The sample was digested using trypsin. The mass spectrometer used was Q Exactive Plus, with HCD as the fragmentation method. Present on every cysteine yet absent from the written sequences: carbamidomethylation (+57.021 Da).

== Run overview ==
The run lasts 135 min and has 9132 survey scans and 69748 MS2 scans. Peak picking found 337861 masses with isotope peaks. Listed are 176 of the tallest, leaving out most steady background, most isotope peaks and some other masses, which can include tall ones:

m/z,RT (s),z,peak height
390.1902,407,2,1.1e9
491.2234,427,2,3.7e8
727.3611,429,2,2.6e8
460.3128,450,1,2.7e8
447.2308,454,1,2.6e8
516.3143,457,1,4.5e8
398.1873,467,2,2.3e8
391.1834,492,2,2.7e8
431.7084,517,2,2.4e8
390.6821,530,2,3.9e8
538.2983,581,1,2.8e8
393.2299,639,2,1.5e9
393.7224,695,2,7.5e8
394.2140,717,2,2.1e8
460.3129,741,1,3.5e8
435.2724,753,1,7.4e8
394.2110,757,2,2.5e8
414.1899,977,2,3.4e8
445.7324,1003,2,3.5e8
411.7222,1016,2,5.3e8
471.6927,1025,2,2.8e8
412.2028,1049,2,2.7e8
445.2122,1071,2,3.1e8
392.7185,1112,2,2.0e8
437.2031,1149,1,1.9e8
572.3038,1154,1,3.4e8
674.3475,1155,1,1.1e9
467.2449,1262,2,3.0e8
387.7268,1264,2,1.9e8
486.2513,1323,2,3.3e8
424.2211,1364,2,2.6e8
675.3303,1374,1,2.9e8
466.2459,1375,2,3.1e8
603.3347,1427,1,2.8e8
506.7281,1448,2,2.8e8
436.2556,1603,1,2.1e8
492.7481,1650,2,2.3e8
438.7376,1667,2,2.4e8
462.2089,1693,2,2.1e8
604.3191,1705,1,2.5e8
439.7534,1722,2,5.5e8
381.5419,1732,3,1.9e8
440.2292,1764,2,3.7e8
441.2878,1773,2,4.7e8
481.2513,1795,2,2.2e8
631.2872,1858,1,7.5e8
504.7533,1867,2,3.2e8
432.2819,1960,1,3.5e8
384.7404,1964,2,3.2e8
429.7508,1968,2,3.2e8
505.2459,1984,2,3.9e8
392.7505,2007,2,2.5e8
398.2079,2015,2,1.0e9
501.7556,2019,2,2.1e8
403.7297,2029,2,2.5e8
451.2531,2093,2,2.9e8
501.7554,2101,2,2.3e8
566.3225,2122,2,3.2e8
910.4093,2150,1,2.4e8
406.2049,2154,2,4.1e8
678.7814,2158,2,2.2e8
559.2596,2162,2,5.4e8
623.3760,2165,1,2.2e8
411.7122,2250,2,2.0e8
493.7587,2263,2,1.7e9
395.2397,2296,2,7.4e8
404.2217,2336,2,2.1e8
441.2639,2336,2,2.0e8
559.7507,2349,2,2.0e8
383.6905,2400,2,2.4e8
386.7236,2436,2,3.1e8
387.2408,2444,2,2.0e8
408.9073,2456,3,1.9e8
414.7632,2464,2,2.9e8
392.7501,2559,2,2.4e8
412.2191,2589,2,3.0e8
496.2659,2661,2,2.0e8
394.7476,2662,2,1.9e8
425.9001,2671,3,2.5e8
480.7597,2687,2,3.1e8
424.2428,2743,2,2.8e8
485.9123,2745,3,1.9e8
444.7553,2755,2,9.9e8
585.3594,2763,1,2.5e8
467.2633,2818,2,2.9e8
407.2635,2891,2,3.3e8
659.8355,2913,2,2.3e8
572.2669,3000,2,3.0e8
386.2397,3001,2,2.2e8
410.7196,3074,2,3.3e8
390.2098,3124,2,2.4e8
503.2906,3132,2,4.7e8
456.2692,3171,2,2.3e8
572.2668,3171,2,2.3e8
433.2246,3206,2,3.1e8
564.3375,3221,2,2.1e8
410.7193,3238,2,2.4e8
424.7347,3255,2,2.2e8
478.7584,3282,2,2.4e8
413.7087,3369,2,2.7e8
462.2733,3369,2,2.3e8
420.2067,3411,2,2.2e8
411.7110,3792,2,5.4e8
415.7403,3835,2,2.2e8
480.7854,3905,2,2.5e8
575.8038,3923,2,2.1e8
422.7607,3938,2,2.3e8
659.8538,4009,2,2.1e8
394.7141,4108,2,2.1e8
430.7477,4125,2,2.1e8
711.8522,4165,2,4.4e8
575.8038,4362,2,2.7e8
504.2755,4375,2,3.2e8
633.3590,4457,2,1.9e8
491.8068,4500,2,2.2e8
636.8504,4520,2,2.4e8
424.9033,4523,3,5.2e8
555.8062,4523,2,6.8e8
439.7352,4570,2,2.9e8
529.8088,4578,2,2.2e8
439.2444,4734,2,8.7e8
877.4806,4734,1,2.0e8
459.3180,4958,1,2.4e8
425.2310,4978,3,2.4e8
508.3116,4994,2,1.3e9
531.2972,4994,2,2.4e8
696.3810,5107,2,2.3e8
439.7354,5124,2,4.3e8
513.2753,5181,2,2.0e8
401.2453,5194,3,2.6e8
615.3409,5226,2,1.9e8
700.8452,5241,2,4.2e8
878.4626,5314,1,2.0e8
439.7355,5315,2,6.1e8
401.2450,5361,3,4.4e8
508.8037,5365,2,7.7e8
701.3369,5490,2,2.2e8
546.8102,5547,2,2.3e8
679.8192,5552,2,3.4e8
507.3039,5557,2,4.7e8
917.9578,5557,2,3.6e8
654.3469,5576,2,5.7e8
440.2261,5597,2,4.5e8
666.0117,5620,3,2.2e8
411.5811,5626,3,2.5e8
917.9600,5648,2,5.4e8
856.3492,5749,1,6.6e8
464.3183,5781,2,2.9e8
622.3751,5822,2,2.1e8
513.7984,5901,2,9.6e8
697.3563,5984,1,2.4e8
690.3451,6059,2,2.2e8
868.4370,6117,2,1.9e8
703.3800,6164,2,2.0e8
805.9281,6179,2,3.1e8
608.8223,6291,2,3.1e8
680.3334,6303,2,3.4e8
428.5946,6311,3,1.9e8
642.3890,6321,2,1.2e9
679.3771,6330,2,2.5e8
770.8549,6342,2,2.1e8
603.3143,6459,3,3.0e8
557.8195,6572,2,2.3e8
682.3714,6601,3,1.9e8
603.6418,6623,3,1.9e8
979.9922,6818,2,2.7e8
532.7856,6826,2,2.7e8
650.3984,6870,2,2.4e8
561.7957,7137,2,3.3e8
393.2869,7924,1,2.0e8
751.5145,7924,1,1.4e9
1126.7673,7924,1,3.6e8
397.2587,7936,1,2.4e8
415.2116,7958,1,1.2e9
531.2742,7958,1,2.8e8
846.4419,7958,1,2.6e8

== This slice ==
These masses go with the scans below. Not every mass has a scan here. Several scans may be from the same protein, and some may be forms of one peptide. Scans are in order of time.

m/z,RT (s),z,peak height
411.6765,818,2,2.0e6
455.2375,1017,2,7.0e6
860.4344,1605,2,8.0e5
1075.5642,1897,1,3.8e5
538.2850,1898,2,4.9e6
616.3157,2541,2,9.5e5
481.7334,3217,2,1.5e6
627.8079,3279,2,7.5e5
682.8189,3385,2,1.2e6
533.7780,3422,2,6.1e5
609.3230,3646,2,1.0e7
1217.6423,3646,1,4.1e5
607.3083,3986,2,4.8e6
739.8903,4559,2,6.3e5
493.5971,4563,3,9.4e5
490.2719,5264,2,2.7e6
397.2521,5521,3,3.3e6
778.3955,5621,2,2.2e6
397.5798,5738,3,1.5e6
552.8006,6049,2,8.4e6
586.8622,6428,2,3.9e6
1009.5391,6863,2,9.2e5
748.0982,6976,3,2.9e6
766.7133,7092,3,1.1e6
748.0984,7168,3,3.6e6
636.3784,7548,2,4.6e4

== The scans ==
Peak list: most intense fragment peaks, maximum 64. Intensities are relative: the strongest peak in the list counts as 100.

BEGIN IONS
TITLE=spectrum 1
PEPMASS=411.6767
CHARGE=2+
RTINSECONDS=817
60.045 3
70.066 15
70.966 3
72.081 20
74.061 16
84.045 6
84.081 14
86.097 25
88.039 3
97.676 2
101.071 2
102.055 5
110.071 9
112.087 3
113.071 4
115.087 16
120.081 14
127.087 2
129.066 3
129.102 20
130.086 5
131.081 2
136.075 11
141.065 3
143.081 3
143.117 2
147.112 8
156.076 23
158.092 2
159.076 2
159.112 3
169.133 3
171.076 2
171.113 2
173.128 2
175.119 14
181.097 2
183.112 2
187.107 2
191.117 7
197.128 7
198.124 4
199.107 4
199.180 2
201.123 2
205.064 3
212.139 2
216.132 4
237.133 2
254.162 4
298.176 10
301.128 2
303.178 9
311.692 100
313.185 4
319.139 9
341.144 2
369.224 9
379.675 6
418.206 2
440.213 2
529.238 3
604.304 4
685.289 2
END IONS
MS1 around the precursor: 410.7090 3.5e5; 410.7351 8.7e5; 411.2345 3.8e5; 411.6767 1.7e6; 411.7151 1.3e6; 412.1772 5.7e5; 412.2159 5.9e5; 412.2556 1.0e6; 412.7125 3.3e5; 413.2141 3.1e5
Putative peptide: M(+15.99)GAEVYH
Match confidence: 45%
Close rivals: none
Labelled peaks: 72.081 is imm. V | 84.045 is imm. E-H2O | 102.055 is imm. E | 110.071 is imm. H | 136.075 is imm. Y | 141.065 is b2-CH4SO | 156.076 is y1 | 205.064 is b2 | 301.128 is y2-H2O | 319.139 is y2 | 341.144 is b4-CH4SO | 379.675 is p-CH4SO++ | 418.206 is y3 | 440.213 is b5-CH4SO | 529.238 is y4-H2O

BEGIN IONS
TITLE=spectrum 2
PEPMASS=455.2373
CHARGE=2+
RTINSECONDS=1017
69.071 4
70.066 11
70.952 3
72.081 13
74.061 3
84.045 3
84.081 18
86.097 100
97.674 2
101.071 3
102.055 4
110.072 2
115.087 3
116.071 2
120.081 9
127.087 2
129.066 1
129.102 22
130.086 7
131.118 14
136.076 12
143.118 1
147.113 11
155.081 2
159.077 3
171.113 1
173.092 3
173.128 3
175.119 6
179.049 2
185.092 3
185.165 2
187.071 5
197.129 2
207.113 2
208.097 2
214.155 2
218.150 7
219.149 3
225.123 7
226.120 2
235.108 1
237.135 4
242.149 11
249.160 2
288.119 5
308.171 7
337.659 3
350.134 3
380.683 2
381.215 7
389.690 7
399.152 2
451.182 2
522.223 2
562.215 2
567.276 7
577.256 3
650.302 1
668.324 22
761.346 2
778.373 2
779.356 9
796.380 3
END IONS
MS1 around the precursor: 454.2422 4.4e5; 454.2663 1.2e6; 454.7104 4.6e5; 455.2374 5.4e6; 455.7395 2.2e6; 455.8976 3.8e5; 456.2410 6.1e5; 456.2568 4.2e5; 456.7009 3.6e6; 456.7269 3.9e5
Putative peptide: IQTGEYAK
Match confidence: 99%
Close rivals: none
Labelled peaks: 74.061 is imm. T | 84.045 is imm. E-H2O | 84.081 is imm. K-NH3 | 86.097 is imm. L/I | 101.071 is imm. Q | 102.055 is imm. E | 129.102 is y1-H2O | 130.086 is y1-NH3 | 136.076 is imm. Y | 147.113 is y1 | 159.077 is internal-TG | 187.071 is internal-GE | 207.113 is internal-YA-CO | 214.155 is a2 | 218.150 is y2 | 225.123 is b2-NH3 | 235.108 is internal-YA | 242.149 is b2 | 288.119 is internal-TGE | 350.134 is internal-GEY | 381.215 is y3 | 389.690 is y7-H2O++ | 451.182 is internal-TGEY | 567.276 is y5 | 668.324 is y6 | 778.373 is y7-H2O | 779.356 is y7-NH3 | 796.380 is y7

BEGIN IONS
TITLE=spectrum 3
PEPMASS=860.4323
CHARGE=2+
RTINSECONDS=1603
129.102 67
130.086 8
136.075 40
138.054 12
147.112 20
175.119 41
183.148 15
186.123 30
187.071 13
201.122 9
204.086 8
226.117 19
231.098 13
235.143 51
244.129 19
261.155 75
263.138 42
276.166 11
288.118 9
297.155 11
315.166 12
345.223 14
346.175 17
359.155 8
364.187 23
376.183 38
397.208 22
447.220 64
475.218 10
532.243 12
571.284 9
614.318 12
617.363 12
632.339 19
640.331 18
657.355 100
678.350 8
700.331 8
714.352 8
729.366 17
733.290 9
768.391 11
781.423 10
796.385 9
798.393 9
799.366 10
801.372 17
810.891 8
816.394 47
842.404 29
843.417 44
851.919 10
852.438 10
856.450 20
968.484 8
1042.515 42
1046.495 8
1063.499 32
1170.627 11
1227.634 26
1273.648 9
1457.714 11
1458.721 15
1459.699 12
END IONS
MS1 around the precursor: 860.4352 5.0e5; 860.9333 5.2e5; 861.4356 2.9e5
Putative peptide: no reliable match

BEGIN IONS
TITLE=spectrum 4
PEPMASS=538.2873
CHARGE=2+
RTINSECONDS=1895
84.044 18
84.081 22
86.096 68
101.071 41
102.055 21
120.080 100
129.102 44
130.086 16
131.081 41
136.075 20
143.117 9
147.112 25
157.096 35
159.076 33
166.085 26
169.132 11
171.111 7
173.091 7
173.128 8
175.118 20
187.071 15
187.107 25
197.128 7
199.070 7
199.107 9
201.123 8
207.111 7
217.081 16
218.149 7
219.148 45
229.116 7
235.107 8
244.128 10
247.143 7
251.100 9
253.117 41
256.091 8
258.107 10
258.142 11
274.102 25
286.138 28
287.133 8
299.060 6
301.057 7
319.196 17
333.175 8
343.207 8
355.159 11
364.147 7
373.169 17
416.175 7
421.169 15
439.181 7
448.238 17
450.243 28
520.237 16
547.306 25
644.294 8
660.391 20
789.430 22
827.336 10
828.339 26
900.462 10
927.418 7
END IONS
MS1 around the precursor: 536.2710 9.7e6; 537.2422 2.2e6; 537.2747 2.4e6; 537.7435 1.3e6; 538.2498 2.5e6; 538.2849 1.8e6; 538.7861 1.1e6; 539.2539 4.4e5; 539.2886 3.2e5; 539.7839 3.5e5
Putative peptide: SAQEIVETAK
Match confidence: 99%
Close rivals: none
Labelled peaks: 84.044 is imm. E-H2O | 84.081 is imm. K-NH3 | 86.096 is imm. L/I | 101.071 is imm. Q | 102.055 is imm. E | 129.102 is y1-H2O | 130.086 is y1-NH3 | 131.081 is a2 | 147.112 is y1 | 159.076 is b2 | 201.123 is y2-NH3 | 218.149 is y2 | 287.133 is b3 | 319.196 is y3 | 416.175 is b4 | 448.238 is y4 | 450.243 is y8-H2O++ | 547.306 is y5 | 660.391 is y6 | 789.430 is y7 | 900.462 is y8-NH3

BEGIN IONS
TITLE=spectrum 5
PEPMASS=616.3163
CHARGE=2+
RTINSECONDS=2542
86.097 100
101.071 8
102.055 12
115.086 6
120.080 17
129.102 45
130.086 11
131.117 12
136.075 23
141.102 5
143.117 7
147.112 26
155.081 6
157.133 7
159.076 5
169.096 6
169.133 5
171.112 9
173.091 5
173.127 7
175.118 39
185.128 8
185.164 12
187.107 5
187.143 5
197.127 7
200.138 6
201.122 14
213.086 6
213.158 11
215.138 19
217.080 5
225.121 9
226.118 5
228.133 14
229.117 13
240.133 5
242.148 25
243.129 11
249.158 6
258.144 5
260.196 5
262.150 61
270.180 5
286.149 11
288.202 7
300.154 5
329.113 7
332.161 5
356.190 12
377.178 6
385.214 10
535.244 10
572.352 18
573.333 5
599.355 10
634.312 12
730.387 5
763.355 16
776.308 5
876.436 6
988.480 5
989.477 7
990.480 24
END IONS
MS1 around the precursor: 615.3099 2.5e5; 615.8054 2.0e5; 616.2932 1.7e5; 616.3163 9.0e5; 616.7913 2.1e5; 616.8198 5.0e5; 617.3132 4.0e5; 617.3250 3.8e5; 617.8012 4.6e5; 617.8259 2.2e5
Putative peptide: IQNLEVSADSR
Match confidence: 99%
Close rivals: none
Labelled peaks: 86.097 is imm. L/I | 101.071 is imm. Q | 102.055 is imm. E | 175.118 is y1 | 225.121 is b2-NH3 | 240.133 is internal-VSA-H2O | 242.148 is b2 | 258.144 is internal-VSA | 262.150 is y2 | 356.190 is b3 | 377.178 is y3 | 535.244 is y5 | 634.312 is y6 | 763.355 is y7 | 876.436 is y8 | 990.480 is y9

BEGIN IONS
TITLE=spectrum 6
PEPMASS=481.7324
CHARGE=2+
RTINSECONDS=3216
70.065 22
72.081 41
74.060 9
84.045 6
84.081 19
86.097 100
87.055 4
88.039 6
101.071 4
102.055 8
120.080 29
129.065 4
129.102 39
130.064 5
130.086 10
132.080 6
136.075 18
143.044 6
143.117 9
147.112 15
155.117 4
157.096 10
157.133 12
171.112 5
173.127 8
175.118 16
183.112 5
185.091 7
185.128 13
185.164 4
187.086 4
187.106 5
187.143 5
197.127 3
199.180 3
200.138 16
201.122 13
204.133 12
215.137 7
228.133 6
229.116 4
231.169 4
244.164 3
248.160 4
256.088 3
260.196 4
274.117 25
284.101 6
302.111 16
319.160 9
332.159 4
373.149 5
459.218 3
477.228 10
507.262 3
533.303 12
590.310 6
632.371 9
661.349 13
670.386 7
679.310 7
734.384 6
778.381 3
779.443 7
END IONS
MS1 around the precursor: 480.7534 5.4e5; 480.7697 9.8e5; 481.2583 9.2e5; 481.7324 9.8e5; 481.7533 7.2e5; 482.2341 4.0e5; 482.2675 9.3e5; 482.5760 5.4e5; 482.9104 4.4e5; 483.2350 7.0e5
Putative peptide: DWALGTN(+0.98)GK
Match confidence: 99%
Close rivals: none
Labelled peaks: 74.060 is imm. T | 84.081 is imm. K-NH3 | 86.097 is imm. L/I | 88.039 is a1 | 129.102 is y1-H2O | 130.086 is y1-NH3 | 147.112 is y1 | 187.106 is y2-NH3 | 204.133 is y2 | 274.117 is a2 | 284.101 is b2-H2O | 302.111 is b2 | 319.160 is y3 | 373.149 is b3 | 459.218 is y5-H2O | 477.228 is y5 | 590.310 is y6 | 661.349 is y7

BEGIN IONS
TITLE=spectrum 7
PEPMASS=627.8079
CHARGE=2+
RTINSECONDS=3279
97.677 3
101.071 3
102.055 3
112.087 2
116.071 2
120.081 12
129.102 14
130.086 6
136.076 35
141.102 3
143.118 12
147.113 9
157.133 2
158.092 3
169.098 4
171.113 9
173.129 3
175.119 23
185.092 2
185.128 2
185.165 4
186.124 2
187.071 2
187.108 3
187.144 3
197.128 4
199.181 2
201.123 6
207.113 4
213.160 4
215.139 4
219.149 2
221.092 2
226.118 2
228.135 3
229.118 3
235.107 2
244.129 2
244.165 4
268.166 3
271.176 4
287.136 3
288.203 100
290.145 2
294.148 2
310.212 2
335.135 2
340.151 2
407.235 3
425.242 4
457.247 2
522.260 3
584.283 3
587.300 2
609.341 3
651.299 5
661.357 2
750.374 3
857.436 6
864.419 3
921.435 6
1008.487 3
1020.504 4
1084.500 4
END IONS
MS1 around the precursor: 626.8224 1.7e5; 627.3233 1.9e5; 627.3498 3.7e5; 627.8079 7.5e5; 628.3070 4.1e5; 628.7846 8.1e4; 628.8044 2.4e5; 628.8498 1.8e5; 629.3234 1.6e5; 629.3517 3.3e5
Putative peptide: VAYGNVEDLM(+15.99)K
Match confidence: 99%
Close rivals: none
Labelled peaks: 102.055 is imm. E | 129.102 is y1-H2O | 130.086 is y1-NH3 | 136.076 is imm. Y | 143.118 is a2 | 147.113 is y1 | 171.113 is b2 | 294.148 is y2 | 335.135 is internal-YGN | 407.235 is y3 | 522.260 is y4 | 651.299 is y5 | 750.374 is y6 | 857.436 is y8-CH4SO | 864.419 is y7 | 921.435 is y8 | 1020.504 is y9-CH4SO | 1084.500 is y9

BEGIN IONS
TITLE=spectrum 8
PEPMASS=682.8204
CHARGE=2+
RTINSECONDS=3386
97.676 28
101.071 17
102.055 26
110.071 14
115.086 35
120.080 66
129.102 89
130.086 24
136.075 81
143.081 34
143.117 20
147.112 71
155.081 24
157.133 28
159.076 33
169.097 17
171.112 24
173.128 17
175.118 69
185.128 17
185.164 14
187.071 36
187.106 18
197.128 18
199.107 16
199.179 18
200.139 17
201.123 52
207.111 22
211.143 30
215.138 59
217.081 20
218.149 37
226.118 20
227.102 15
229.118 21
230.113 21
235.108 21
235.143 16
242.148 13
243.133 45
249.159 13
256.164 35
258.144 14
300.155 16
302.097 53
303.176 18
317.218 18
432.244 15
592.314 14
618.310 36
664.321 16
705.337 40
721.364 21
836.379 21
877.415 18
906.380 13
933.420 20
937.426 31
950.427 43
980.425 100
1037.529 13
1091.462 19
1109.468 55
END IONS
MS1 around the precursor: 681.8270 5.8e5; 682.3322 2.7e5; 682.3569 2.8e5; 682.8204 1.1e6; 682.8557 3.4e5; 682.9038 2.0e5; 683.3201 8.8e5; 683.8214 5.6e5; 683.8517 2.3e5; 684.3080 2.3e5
Putative peptide: AALEGW(+31.99)SGEDVAK
Match confidence: 90%
Close rivals: none
Labelled peaks: 102.055 is imm. E | 115.086 is a2 | 129.102 is y1-H2O | 130.086 is y1-NH3 | 143.081 is b2 | 147.112 is y1 | 200.139 is y2-H2O | 201.123 is y2-NH3 | 218.149 is y2 | 256.164 is b3 | 300.155 is internal-LEG | 302.097 is internal-GED | 317.218 is y3 | 432.244 is y4 | 618.310 is y6 | 705.337 is y7 | 906.380 is y8-NH3 | 980.425 is y9 | 1091.462 is y10-H2O | 1109.468 is y10

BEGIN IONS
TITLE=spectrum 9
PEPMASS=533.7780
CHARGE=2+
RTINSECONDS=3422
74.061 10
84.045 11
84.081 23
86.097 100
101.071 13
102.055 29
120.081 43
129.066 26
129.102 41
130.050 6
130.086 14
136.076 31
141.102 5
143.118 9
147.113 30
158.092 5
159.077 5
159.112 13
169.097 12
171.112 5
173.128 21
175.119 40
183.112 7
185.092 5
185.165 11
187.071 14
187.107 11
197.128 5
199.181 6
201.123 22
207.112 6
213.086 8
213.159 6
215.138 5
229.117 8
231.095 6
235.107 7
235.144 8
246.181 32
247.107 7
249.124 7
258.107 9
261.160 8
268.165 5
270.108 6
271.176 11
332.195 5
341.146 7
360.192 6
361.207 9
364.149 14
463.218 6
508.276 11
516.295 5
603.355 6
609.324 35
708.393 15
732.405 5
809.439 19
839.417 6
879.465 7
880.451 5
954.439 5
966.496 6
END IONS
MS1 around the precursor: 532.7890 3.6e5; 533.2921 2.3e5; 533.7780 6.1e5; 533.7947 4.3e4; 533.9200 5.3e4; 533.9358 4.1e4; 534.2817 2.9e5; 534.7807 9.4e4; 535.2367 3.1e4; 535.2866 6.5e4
Putative peptide: AGETVTFDVK
Match confidence: 90%
Close rivals: none
Labelled peaks: 74.061 is imm. T | 84.045 is imm. E-H2O | 84.081 is imm. K-NH3 | 101.071 is a2 | 102.055 is imm. E | 120.081 is imm. F | 129.066 is b2 | 129.102 is y1-H2O | 130.086 is y1-NH3 | 147.113 is y1 | 246.181 is y2 | 258.107 is b3 | 341.146 is b4-H2O | 361.207 is y3 | 364.149 is internal-TFD | 463.218 is internal-VTFD | 508.276 is y4 | 609.324 is y5 | 708.393 is y6 | 809.439 is y7

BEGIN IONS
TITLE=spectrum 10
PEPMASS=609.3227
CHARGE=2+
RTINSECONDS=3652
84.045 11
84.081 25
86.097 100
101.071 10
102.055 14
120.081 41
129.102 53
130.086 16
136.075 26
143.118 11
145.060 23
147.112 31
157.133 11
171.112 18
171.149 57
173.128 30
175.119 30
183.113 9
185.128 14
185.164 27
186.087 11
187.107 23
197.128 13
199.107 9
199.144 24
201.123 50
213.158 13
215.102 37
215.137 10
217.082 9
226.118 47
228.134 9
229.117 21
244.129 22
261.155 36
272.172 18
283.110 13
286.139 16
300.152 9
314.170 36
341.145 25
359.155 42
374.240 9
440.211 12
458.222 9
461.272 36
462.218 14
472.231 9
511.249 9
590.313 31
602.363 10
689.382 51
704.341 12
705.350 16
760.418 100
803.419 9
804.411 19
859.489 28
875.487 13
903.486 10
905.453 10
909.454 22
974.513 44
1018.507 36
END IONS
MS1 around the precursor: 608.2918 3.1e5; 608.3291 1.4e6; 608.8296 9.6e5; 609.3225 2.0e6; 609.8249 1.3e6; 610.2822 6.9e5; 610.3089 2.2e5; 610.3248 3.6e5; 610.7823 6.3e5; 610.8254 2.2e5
Putative peptide: GSVDVAVESLNK
Match confidence: 99%
Close rivals: none
Labelled peaks: 84.045 is imm. E-H2O | 84.081 is imm. K-NH3 | 86.097 is imm. L/I | 102.055 is imm. E | 129.102 is y1-H2O | 130.086 is y1-NH3 | 143.118 is internal-VA-CO | 145.060 is b2 | 147.112 is y1 | 171.112 is internal-VA | 173.128 is internal-SL-CO | 183.113 is internal-SL-H2O | 187.107 is internal-SV | 201.123 is internal-SL | 215.102 is internal-VD | 217.082 is internal-ES | 226.118 is b3-H2O | 228.134 is internal-LN | 229.117 is internal-VE | 244.129 is b3 | 261.155 is y2 | 286.139 is internal-DVA | 300.152 is internal-AVE | 314.170 is internal-VDV | 341.145 is b4-H2O | 359.155 is b4 | 374.240 is y3 | 440.211 is b5-H2O | 458.222 is b5 | 461.272 is y4 | 511.249 is b6-H2O | 590.313 is y5 | 689.382 is y6 | 760.418 is y7 | 859.489 is y8 | 974.513 is y9

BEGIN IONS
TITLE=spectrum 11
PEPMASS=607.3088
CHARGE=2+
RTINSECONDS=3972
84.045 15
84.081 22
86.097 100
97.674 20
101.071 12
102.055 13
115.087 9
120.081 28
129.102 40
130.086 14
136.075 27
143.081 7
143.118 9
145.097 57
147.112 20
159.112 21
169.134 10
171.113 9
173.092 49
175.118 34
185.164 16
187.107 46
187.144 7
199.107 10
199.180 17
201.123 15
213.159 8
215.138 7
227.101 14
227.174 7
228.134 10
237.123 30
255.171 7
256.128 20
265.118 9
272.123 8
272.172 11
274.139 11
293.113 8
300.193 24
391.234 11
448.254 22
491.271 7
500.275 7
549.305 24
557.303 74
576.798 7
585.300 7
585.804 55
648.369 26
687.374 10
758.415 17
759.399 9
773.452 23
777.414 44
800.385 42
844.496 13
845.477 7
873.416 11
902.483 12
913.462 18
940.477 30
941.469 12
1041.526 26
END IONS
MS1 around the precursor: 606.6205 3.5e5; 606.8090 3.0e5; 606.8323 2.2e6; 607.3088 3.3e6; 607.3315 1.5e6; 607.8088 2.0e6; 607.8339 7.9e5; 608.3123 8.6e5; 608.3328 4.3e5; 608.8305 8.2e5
Putative peptide: TATYEVTGPFK
Match confidence: 99%
Close rivals: none
Labelled peaks: 84.045 is imm. E-H2O | 84.081 is imm. K-NH3 | 102.055 is imm. E | 120.081 is imm. F | 129.102 is y1-H2O | 130.086 is y1-NH3 | 136.075 is imm. Y | 145.097 is a2 | 147.112 is y1 | 173.092 is b2 | 256.128 is b3-H2O | 274.139 is b3 | 391.234 is y3 | 448.254 is y4 | 549.305 is y5 | 648.369 is y6 | 759.399 is y7-H2O | 777.414 is y7 | 940.477 is y8 | 1041.526 is y9

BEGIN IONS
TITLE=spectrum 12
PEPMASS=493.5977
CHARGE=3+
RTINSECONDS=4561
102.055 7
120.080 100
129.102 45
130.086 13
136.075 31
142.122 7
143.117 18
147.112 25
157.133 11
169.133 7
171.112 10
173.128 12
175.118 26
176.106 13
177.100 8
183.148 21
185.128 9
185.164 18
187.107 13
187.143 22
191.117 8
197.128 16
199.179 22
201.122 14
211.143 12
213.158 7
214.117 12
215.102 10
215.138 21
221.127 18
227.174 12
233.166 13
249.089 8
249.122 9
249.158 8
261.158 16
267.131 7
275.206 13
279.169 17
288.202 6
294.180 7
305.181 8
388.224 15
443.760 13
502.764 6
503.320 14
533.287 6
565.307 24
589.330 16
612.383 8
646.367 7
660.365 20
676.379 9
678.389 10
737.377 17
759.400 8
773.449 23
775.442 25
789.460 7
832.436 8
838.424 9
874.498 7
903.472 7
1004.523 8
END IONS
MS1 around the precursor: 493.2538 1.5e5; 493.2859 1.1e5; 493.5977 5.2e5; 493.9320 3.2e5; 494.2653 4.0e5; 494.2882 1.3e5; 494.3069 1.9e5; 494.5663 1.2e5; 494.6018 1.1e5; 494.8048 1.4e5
Putative peptide: M(+15.99)TLLTADDVLN(+0.98)KK
Match confidence: 90%
Close rivals: none
Labelled peaks: 129.102 is y1-H2O | 130.086 is y1-NH3 | 147.112 is y1 | 187.107 is y3-NH3++ | 249.089 is b2 | 275.206 is y2 | 502.764 is y9++ | 503.320 is y4 | 832.436 is y7 | 903.472 is y8 | 1004.523 is y9

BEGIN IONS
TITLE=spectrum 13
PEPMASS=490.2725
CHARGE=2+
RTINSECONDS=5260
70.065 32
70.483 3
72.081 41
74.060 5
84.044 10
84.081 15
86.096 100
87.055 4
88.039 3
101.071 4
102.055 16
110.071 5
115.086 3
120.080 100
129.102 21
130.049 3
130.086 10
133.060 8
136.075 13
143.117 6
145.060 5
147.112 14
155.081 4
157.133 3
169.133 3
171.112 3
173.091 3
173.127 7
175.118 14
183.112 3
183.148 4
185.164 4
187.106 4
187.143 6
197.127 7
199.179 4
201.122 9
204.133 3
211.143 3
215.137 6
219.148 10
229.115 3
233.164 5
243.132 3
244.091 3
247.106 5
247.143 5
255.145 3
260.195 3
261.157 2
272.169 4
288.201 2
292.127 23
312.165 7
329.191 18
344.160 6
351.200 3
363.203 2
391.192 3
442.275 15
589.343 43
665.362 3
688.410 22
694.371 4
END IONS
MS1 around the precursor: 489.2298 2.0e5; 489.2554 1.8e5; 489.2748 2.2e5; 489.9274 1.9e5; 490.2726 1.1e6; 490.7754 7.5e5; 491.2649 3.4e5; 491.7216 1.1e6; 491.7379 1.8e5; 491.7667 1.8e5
Putative peptide: SGFVFIGPR
Match confidence: 99%
Close rivals: none
Labelled peaks: 70.065 is imm. P | 72.081 is imm. V | 86.096 is imm. L/I | 120.080 is imm. F | 143.117 is internal-IG-CO | 145.060 is b2 | 155.081 is internal-GP | 171.112 is internal-IG | 175.118 is y1 | 219.148 is internal-FV-CO | 233.164 is internal-FI-CO | 247.143 is internal-FV | 255.145 is y2-NH3 | 261.157 is internal-FI | 272.169 is y2 | 292.127 is b3 | 312.165 is y3-NH3 | 329.191 is y3 | 363.203 is a4 | 391.192 is b4 | 442.275 is y4 | 589.343 is y5 | 688.410 is y6

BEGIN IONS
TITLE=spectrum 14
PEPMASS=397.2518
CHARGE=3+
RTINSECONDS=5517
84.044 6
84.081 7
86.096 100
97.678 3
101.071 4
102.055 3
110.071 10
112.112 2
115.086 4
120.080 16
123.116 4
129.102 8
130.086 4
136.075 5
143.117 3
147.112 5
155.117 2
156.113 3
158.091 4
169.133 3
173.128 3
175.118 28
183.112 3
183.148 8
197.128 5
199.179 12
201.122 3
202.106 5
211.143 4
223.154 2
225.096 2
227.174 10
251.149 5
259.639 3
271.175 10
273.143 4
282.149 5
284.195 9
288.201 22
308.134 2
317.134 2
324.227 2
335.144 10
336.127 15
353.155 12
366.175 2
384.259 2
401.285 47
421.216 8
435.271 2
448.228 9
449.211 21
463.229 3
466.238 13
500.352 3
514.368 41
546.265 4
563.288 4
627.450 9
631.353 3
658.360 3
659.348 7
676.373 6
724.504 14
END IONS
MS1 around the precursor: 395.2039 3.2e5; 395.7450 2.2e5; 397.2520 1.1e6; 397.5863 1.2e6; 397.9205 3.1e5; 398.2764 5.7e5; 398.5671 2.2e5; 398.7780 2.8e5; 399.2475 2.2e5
Putative peptide: QSHLPLLIIR
Match confidence: 99%
Close rivals: none
Labelled peaks: 84.044 is imm. Q-NH3 | 86.096 is imm. L/I | 101.071 is a1 | 110.071 is imm. H | 158.091 is y1-NH3 | 175.118 is y1 | 183.148 is internal-LP-CO | 199.179 is internal-LL-CO | 211.143 is internal-LP | 223.154 is internal-HL-CO | 225.096 is internal-SH | 227.174 is internal-LL | 251.149 is internal-HL | 271.175 is y2-NH3 | 273.143 is b5-H2O++ | 282.149 is b5++ | 288.201 is y2 | 324.227 is internal-LPL | 335.144 is b3-H2O | 336.127 is b3-NH3 | 353.155 is b3 | 384.259 is y3-NH3 | 401.285 is y3 | 448.228 is b4-H2O | 449.211 is b4-NH3 | 466.238 is b4 | 514.368 is y4 | 546.265 is b5-NH3 | 563.288 is b5 | 627.450 is y5 | 658.360 is b6-H2O | 659.348 is b6-NH3 | 676.373 is b6 | 724.504 is y6

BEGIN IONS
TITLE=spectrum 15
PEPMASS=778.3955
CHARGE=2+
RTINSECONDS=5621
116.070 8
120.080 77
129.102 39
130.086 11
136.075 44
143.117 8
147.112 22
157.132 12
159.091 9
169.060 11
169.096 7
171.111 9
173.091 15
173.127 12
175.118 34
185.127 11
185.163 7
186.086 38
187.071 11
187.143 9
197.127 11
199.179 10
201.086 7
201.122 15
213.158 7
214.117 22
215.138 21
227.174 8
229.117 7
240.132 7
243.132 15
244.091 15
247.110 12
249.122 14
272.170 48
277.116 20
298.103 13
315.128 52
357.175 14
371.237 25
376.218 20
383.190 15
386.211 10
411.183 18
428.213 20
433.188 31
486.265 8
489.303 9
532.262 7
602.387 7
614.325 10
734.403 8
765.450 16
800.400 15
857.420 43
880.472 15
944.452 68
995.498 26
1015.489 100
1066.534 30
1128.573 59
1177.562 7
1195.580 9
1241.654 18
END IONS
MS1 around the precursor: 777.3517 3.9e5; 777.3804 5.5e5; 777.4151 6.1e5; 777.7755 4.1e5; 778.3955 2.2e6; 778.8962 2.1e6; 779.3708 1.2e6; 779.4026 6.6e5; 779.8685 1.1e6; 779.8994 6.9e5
Putative peptide: ANELLASGWQDVPR
Match confidence: 99%
Close rivals: none
Labelled peaks: 157.132 is internal-LA-CO | 159.091 is imm. W | 169.060 is b2-NH3 | 175.118 is y1 | 185.127 is internal-LA | 186.086 is b2 | 197.127 is internal-VP | 199.179 is internal-LL-CO | 215.138 is internal-EL-CO | 227.174 is internal-LL | 243.132 is internal-EL | 244.091 is internal-NE | 272.170 is y2 | 298.103 is b3-NH3 | 315.128 is b3 | 357.175 is internal-NEL | 371.237 is y3 | 411.183 is b4-NH3 | 428.213 is b4 | 486.265 is y4 | 614.325 is y5 | 800.400 is y6 | 857.420 is y7 | 944.452 is y8 | 1015.489 is y9 | 1128.573 is y10 | 1241.654 is y11

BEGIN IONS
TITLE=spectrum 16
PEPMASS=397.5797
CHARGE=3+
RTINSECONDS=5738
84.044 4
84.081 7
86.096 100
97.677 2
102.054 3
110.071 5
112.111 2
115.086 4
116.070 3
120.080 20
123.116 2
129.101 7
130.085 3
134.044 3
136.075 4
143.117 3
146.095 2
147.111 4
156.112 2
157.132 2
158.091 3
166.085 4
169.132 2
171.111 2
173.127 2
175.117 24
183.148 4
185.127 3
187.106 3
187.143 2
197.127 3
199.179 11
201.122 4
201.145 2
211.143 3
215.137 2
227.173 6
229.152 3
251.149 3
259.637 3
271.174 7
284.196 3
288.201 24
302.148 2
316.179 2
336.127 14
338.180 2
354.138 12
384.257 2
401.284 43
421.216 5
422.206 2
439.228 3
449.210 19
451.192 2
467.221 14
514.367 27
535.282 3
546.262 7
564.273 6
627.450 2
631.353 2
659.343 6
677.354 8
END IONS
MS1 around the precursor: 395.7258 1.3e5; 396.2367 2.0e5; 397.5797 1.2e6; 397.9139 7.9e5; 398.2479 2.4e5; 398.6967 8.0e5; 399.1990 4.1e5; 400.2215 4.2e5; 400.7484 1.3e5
Against scan 14, the neutral mass is about 0.98 Da heavier. Shared peaks include scan 14's y1, y2, y3, y4 and y5. Moved by the same mass: that scan's b3 to 354.138, b4 to 467.221, b5 to 564.273, b6 to 677.354.
Putative peptide: Q(+0.98)SHLPLLIIR
Match confidence: 99%
Close rivals: none
Labelled peaks: 86.096 is imm. L/I | 102.054 is a1 | 110.071 is imm. H | 158.091 is y1-NH3 | 175.117 is y1 | 183.148 is internal-LP-CO | 199.179 is internal-LL-CO | 201.145 is y3++ | 211.143 is internal-LP | 227.173 is internal-LL | 251.149 is internal-HL | 271.174 is y2-NH3 | 288.201 is y2 | 336.127 is b3-H2O | 338.180 is internal-SHL | 354.138 is b3 | 384.257 is y3-NH3 | 401.284 is y3 | 439.228 is a4 | 449.210 is b4-H2O | 467.221 is b4 | 514.367 is y4 | 546.262 is b5-H2O | 564.273 is b5 | 627.450 is y5 | 659.343 is b6-H2O | 677.354 is b6

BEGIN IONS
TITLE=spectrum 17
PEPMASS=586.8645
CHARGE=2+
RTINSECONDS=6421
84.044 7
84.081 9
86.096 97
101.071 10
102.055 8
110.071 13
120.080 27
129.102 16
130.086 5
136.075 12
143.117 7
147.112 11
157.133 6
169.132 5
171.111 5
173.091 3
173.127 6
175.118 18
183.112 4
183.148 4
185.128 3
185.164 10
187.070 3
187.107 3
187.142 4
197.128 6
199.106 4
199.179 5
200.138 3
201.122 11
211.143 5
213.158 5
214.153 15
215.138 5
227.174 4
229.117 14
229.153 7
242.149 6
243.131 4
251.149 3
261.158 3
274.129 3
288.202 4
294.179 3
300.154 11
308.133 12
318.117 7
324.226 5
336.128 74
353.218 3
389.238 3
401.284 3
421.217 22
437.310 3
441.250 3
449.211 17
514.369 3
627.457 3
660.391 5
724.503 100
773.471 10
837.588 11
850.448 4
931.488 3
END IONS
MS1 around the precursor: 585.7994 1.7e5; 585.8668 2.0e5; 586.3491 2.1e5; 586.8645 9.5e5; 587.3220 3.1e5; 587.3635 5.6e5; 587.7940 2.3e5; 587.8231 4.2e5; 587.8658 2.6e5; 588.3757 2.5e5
Compared with scan 14, the neutral mass is about 17.02 Da lighter. Recurring here: that scan's y1, y2, y3, y4, y5 and y6. Shifted by that mass: scan 14's b3 to 336.128, b4 to 449.211.
Putative peptide: (-17.03)-QSHLPLLIIR
Match confidence: 90%
Close rivals: none
Labelled peaks: 84.044 is a1 | 86.096 is imm. L/I | 101.071 is imm. Q | 110.071 is imm. H | 175.118 is y1 | 183.148 is internal-LP-CO | 199.179 is internal-LL-CO | 211.143 is internal-LP | 227.174 is internal-LL | 251.149 is internal-HL | 288.202 is y2 | 308.133 is a3 | 318.117 is b3-H2O | 324.226 is internal-LPL | 336.128 is b3 | 401.284 is y3 | 421.217 is a4 | 437.310 is internal-LPLL | 449.211 is b4 | 514.369 is y4 | 627.457 is y5 | 724.503 is y6 | 837.588 is y7

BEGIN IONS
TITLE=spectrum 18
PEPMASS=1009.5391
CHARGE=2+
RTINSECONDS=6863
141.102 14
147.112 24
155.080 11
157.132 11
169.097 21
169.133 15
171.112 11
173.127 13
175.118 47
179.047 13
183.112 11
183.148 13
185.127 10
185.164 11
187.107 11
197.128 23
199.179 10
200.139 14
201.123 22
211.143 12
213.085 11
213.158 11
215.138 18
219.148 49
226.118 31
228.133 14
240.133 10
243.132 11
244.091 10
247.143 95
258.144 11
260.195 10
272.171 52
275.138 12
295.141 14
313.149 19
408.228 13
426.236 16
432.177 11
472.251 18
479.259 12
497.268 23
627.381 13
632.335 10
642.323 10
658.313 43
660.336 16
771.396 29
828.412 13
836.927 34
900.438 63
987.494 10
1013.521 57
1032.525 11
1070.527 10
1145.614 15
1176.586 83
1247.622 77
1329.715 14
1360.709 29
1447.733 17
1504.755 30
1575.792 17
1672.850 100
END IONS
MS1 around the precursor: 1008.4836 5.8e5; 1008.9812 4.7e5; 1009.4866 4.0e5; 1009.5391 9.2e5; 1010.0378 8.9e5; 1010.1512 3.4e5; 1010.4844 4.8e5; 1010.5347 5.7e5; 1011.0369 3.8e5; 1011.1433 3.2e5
Putative peptide: VFVPAGSLAYIELGEAEPR
Match confidence: 90%
Close rivals: none
Labelled peaks: 141.102 is internal-PA-CO | 157.132 is internal-LA-CO | 169.097 is internal-PA | 169.133 is internal-VP-CO | 171.112 is internal-LG | 173.127 is internal-SL-CO | 175.118 is y1 | 183.112 is internal-SL-H2O | 185.127 is internal-LA | 197.128 is internal-VP | 201.123 is internal-SL | 215.138 is internal-IE-CO | 219.148 is a2 | 226.118 is internal-PAG | 240.133 is internal-GSL-H2O | 243.132 is internal-IE | 247.143 is b2 | 258.144 is internal-GSL | 272.171 is y2 | 313.149 is internal-PAGS | 426.236 is internal-PAGSL | 472.251 is y4 | 497.268 is internal-PAGSLA | 658.313 is y6 | 771.396 is y7 | 828.412 is y16-NH3++ | 836.927 is y16++ | 900.438 is y8 | 1013.521 is y9 | 1176.586 is y10 | 1247.622 is y11 | 1360.709 is y12 | 1447.733 is y13 | 1504.755 is y14 | 1575.792 is y15 | 1672.850 is y16

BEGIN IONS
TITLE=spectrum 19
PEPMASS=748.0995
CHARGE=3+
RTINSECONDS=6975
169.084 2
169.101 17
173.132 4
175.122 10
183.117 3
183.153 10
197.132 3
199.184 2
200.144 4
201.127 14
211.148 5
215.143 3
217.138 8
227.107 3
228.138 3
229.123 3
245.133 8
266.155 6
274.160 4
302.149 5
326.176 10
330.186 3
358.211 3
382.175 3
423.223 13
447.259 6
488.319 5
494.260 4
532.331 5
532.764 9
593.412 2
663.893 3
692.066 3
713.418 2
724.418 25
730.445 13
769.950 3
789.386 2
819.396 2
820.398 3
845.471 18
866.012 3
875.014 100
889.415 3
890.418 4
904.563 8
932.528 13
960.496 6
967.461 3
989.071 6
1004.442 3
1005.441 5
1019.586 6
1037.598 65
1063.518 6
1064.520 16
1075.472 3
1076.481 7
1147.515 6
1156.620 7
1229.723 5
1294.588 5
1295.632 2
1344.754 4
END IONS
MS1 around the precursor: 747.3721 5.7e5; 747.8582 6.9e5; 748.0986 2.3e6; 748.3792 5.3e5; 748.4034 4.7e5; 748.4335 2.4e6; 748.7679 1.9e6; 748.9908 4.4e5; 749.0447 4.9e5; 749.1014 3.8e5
Putative peptide: APPIDPVLLR(+14.02)PVDDLELTVR
Match confidence: 30%
Close rivals: none
Labelled peaks: 358.211 is y3-NH3 | 423.223 is internal-PPID | 488.319 is y4 | 494.260 is b5 | 593.412 is internal-PVLLR(+14.02) | 692.066 is y18+++ | 713.418 is y6-NH3 | 724.418 is y19+++ | 730.445 is y6 | 845.471 is y7 | 866.012 is y15-H2O++ | 875.014 is y15++ | 932.528 is y16++ | 960.496 is y8 | 989.071 is y17++ | 1037.598 is y18++ | 1156.620 is y10

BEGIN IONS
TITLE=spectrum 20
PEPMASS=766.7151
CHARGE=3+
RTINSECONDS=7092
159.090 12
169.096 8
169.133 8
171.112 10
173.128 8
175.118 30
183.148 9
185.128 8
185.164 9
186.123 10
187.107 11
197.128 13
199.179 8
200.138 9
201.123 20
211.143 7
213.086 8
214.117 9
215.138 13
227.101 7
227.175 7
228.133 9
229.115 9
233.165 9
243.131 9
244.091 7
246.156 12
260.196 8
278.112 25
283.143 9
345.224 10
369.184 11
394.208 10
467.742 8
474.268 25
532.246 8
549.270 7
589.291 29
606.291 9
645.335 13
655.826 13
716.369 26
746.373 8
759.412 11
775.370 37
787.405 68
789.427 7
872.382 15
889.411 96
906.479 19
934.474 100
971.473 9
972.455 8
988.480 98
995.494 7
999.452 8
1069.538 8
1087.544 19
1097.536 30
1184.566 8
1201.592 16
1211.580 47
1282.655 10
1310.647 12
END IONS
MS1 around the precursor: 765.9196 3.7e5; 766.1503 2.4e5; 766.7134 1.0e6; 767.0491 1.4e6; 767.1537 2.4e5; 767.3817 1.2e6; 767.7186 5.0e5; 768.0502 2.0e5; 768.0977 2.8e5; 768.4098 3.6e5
Putative peptide: RPDYIAAFYNVVNWDEVAR
Match confidence: 99%
Close rivals: none
Labelled peaks: 159.090 is imm. W | 171.112 is internal-VA | 175.118 is y1 | 185.128 is internal-IA | 186.123 is internal-NV-CO | 201.123 is internal-EV-CO | 213.086 is internal-PD | 214.117 is internal-NV | 229.115 is internal-EV | 246.156 is y2 | 278.112 is internal-YN | 345.224 is y3 | 369.184 is b3 | 394.208 is b7++ | 467.742 is b8++ | 474.268 is y4 | 532.246 is b4 | 549.270 is b9++ | 589.291 is y5 | 606.291 is b10++ | 645.335 is b5 | 655.826 is b11++ | 716.369 is b6 | 759.412 is a7 | 775.370 is y6 | 787.405 is b7 | 872.382 is y7-NH3 | 889.411 is y7 | 906.479 is a8 | 934.474 is b8 | 988.480 is y8 | 1069.538 is y9-H2O | 1087.544 is y9 | 1097.536 is b9 | 1184.566 is y10-NH3 | 1201.592 is y10 | 1211.580 is b10 | 1282.655 is a11 | 1310.647 is b11

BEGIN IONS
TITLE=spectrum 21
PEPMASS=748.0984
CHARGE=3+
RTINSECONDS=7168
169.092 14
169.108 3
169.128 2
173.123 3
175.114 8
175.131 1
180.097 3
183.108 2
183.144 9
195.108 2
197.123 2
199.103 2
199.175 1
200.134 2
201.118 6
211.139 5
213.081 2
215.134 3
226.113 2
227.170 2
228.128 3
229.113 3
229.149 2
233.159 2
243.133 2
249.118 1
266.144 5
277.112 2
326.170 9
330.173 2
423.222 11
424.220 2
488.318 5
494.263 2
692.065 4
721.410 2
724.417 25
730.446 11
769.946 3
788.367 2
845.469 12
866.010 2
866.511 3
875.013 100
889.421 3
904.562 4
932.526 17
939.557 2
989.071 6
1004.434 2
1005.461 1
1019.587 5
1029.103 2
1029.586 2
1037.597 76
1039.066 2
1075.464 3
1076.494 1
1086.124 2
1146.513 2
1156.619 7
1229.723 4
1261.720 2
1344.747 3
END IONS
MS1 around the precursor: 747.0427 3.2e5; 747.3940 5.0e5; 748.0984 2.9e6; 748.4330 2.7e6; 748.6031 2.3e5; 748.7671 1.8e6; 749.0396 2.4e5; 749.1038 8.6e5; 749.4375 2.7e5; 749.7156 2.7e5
Putative peptide: no reliable match

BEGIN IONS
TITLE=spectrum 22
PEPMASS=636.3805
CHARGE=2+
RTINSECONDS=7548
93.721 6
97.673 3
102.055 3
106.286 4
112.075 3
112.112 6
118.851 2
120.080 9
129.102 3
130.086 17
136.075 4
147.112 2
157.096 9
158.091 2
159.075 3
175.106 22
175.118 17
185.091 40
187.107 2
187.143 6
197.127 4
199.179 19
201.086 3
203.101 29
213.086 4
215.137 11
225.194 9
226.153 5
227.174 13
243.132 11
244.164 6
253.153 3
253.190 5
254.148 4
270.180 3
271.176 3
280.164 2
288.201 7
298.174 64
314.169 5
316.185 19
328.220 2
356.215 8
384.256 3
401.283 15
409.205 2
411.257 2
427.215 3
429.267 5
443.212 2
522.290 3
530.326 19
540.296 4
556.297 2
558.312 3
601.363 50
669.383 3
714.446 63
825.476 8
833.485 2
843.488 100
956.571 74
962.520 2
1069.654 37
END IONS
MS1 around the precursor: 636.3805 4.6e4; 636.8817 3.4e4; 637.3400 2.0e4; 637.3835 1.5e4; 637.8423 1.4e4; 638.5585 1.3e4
Putative peptide: TTLLELAELLR
Match confidence: 99%
Close rivals: none
Labelled peaks: 102.055 is imm. E | 158.091 is y1-NH3 | 175.106 is a2 | 175.118 is y1 | 185.091 is b2-H2O | 187.143 is internal-TL-CO | 197.127 is internal-TL-H2O | 199.179 is internal-LL-CO | 201.086 is internal-AE | 203.101 is b2 | 215.137 is internal-TL | 227.174 is internal-LL | 243.132 is internal-LE | 271.176 is y2-NH3 | 288.201 is y2 | 298.174 is b3-H2O | 314.169 is internal-ELA | 316.185 is b3 | 328.220 is internal-TLL | 356.215 is internal-LLE | 384.256 is y3-NH3 | 401.283 is y3 | 411.257 is b4-H2O | 429.267 is b4 | 443.212 is internal-ELAE | 530.326 is y4 | 540.296 is b5-H2O | 558.312 is b5 | 601.363 is y5 | 714.446 is y6 | 825.476 is y7-H2O | 843.488 is y7 | 956.571 is y8 | 1069.654 is y9

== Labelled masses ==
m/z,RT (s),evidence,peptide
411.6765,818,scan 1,M(+15.99)GAEVYH (only a guess)
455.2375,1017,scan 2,IQTGEYAK
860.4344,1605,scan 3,unknown
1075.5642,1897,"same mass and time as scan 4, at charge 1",SAQEIVETAK
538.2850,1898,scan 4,SAQEIVETAK
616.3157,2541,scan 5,IQNLEVSADSR
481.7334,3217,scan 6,DWALGTN(+0.98)GK
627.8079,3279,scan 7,VAYGNVEDLM(+15.99)K
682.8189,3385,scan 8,AALEGW(+31.99)SGEDVAK
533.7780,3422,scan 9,AGETVTFDVK
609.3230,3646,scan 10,GSVDVAVESLNK
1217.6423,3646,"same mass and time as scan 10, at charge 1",GSVDVAVESLNK
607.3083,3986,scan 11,TATYEVTGPFK
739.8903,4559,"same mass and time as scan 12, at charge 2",M(+15.99)TLLTADDVLN(+0.98)KK
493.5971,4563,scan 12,M(+15.99)TLLTADDVLN(+0.98)KK
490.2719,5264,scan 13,SGFVFIGPR
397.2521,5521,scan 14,QSHLPLLIIR
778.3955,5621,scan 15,ANELLASGWQDVPR
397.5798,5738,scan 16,Q(+0.98)SHLPLLIIR
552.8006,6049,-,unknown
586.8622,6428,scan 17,(-17.03)-QSHLPLLIIR
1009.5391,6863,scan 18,VFVPAGSLAYIELGEAEPR
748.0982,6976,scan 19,APPIDPVLLR(+14.02)PVDDLELTVR (only a guess)
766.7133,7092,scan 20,RPDYIAAFYNVVNWDEVAR
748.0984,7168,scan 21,unknown
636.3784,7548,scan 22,TTLLELAELLR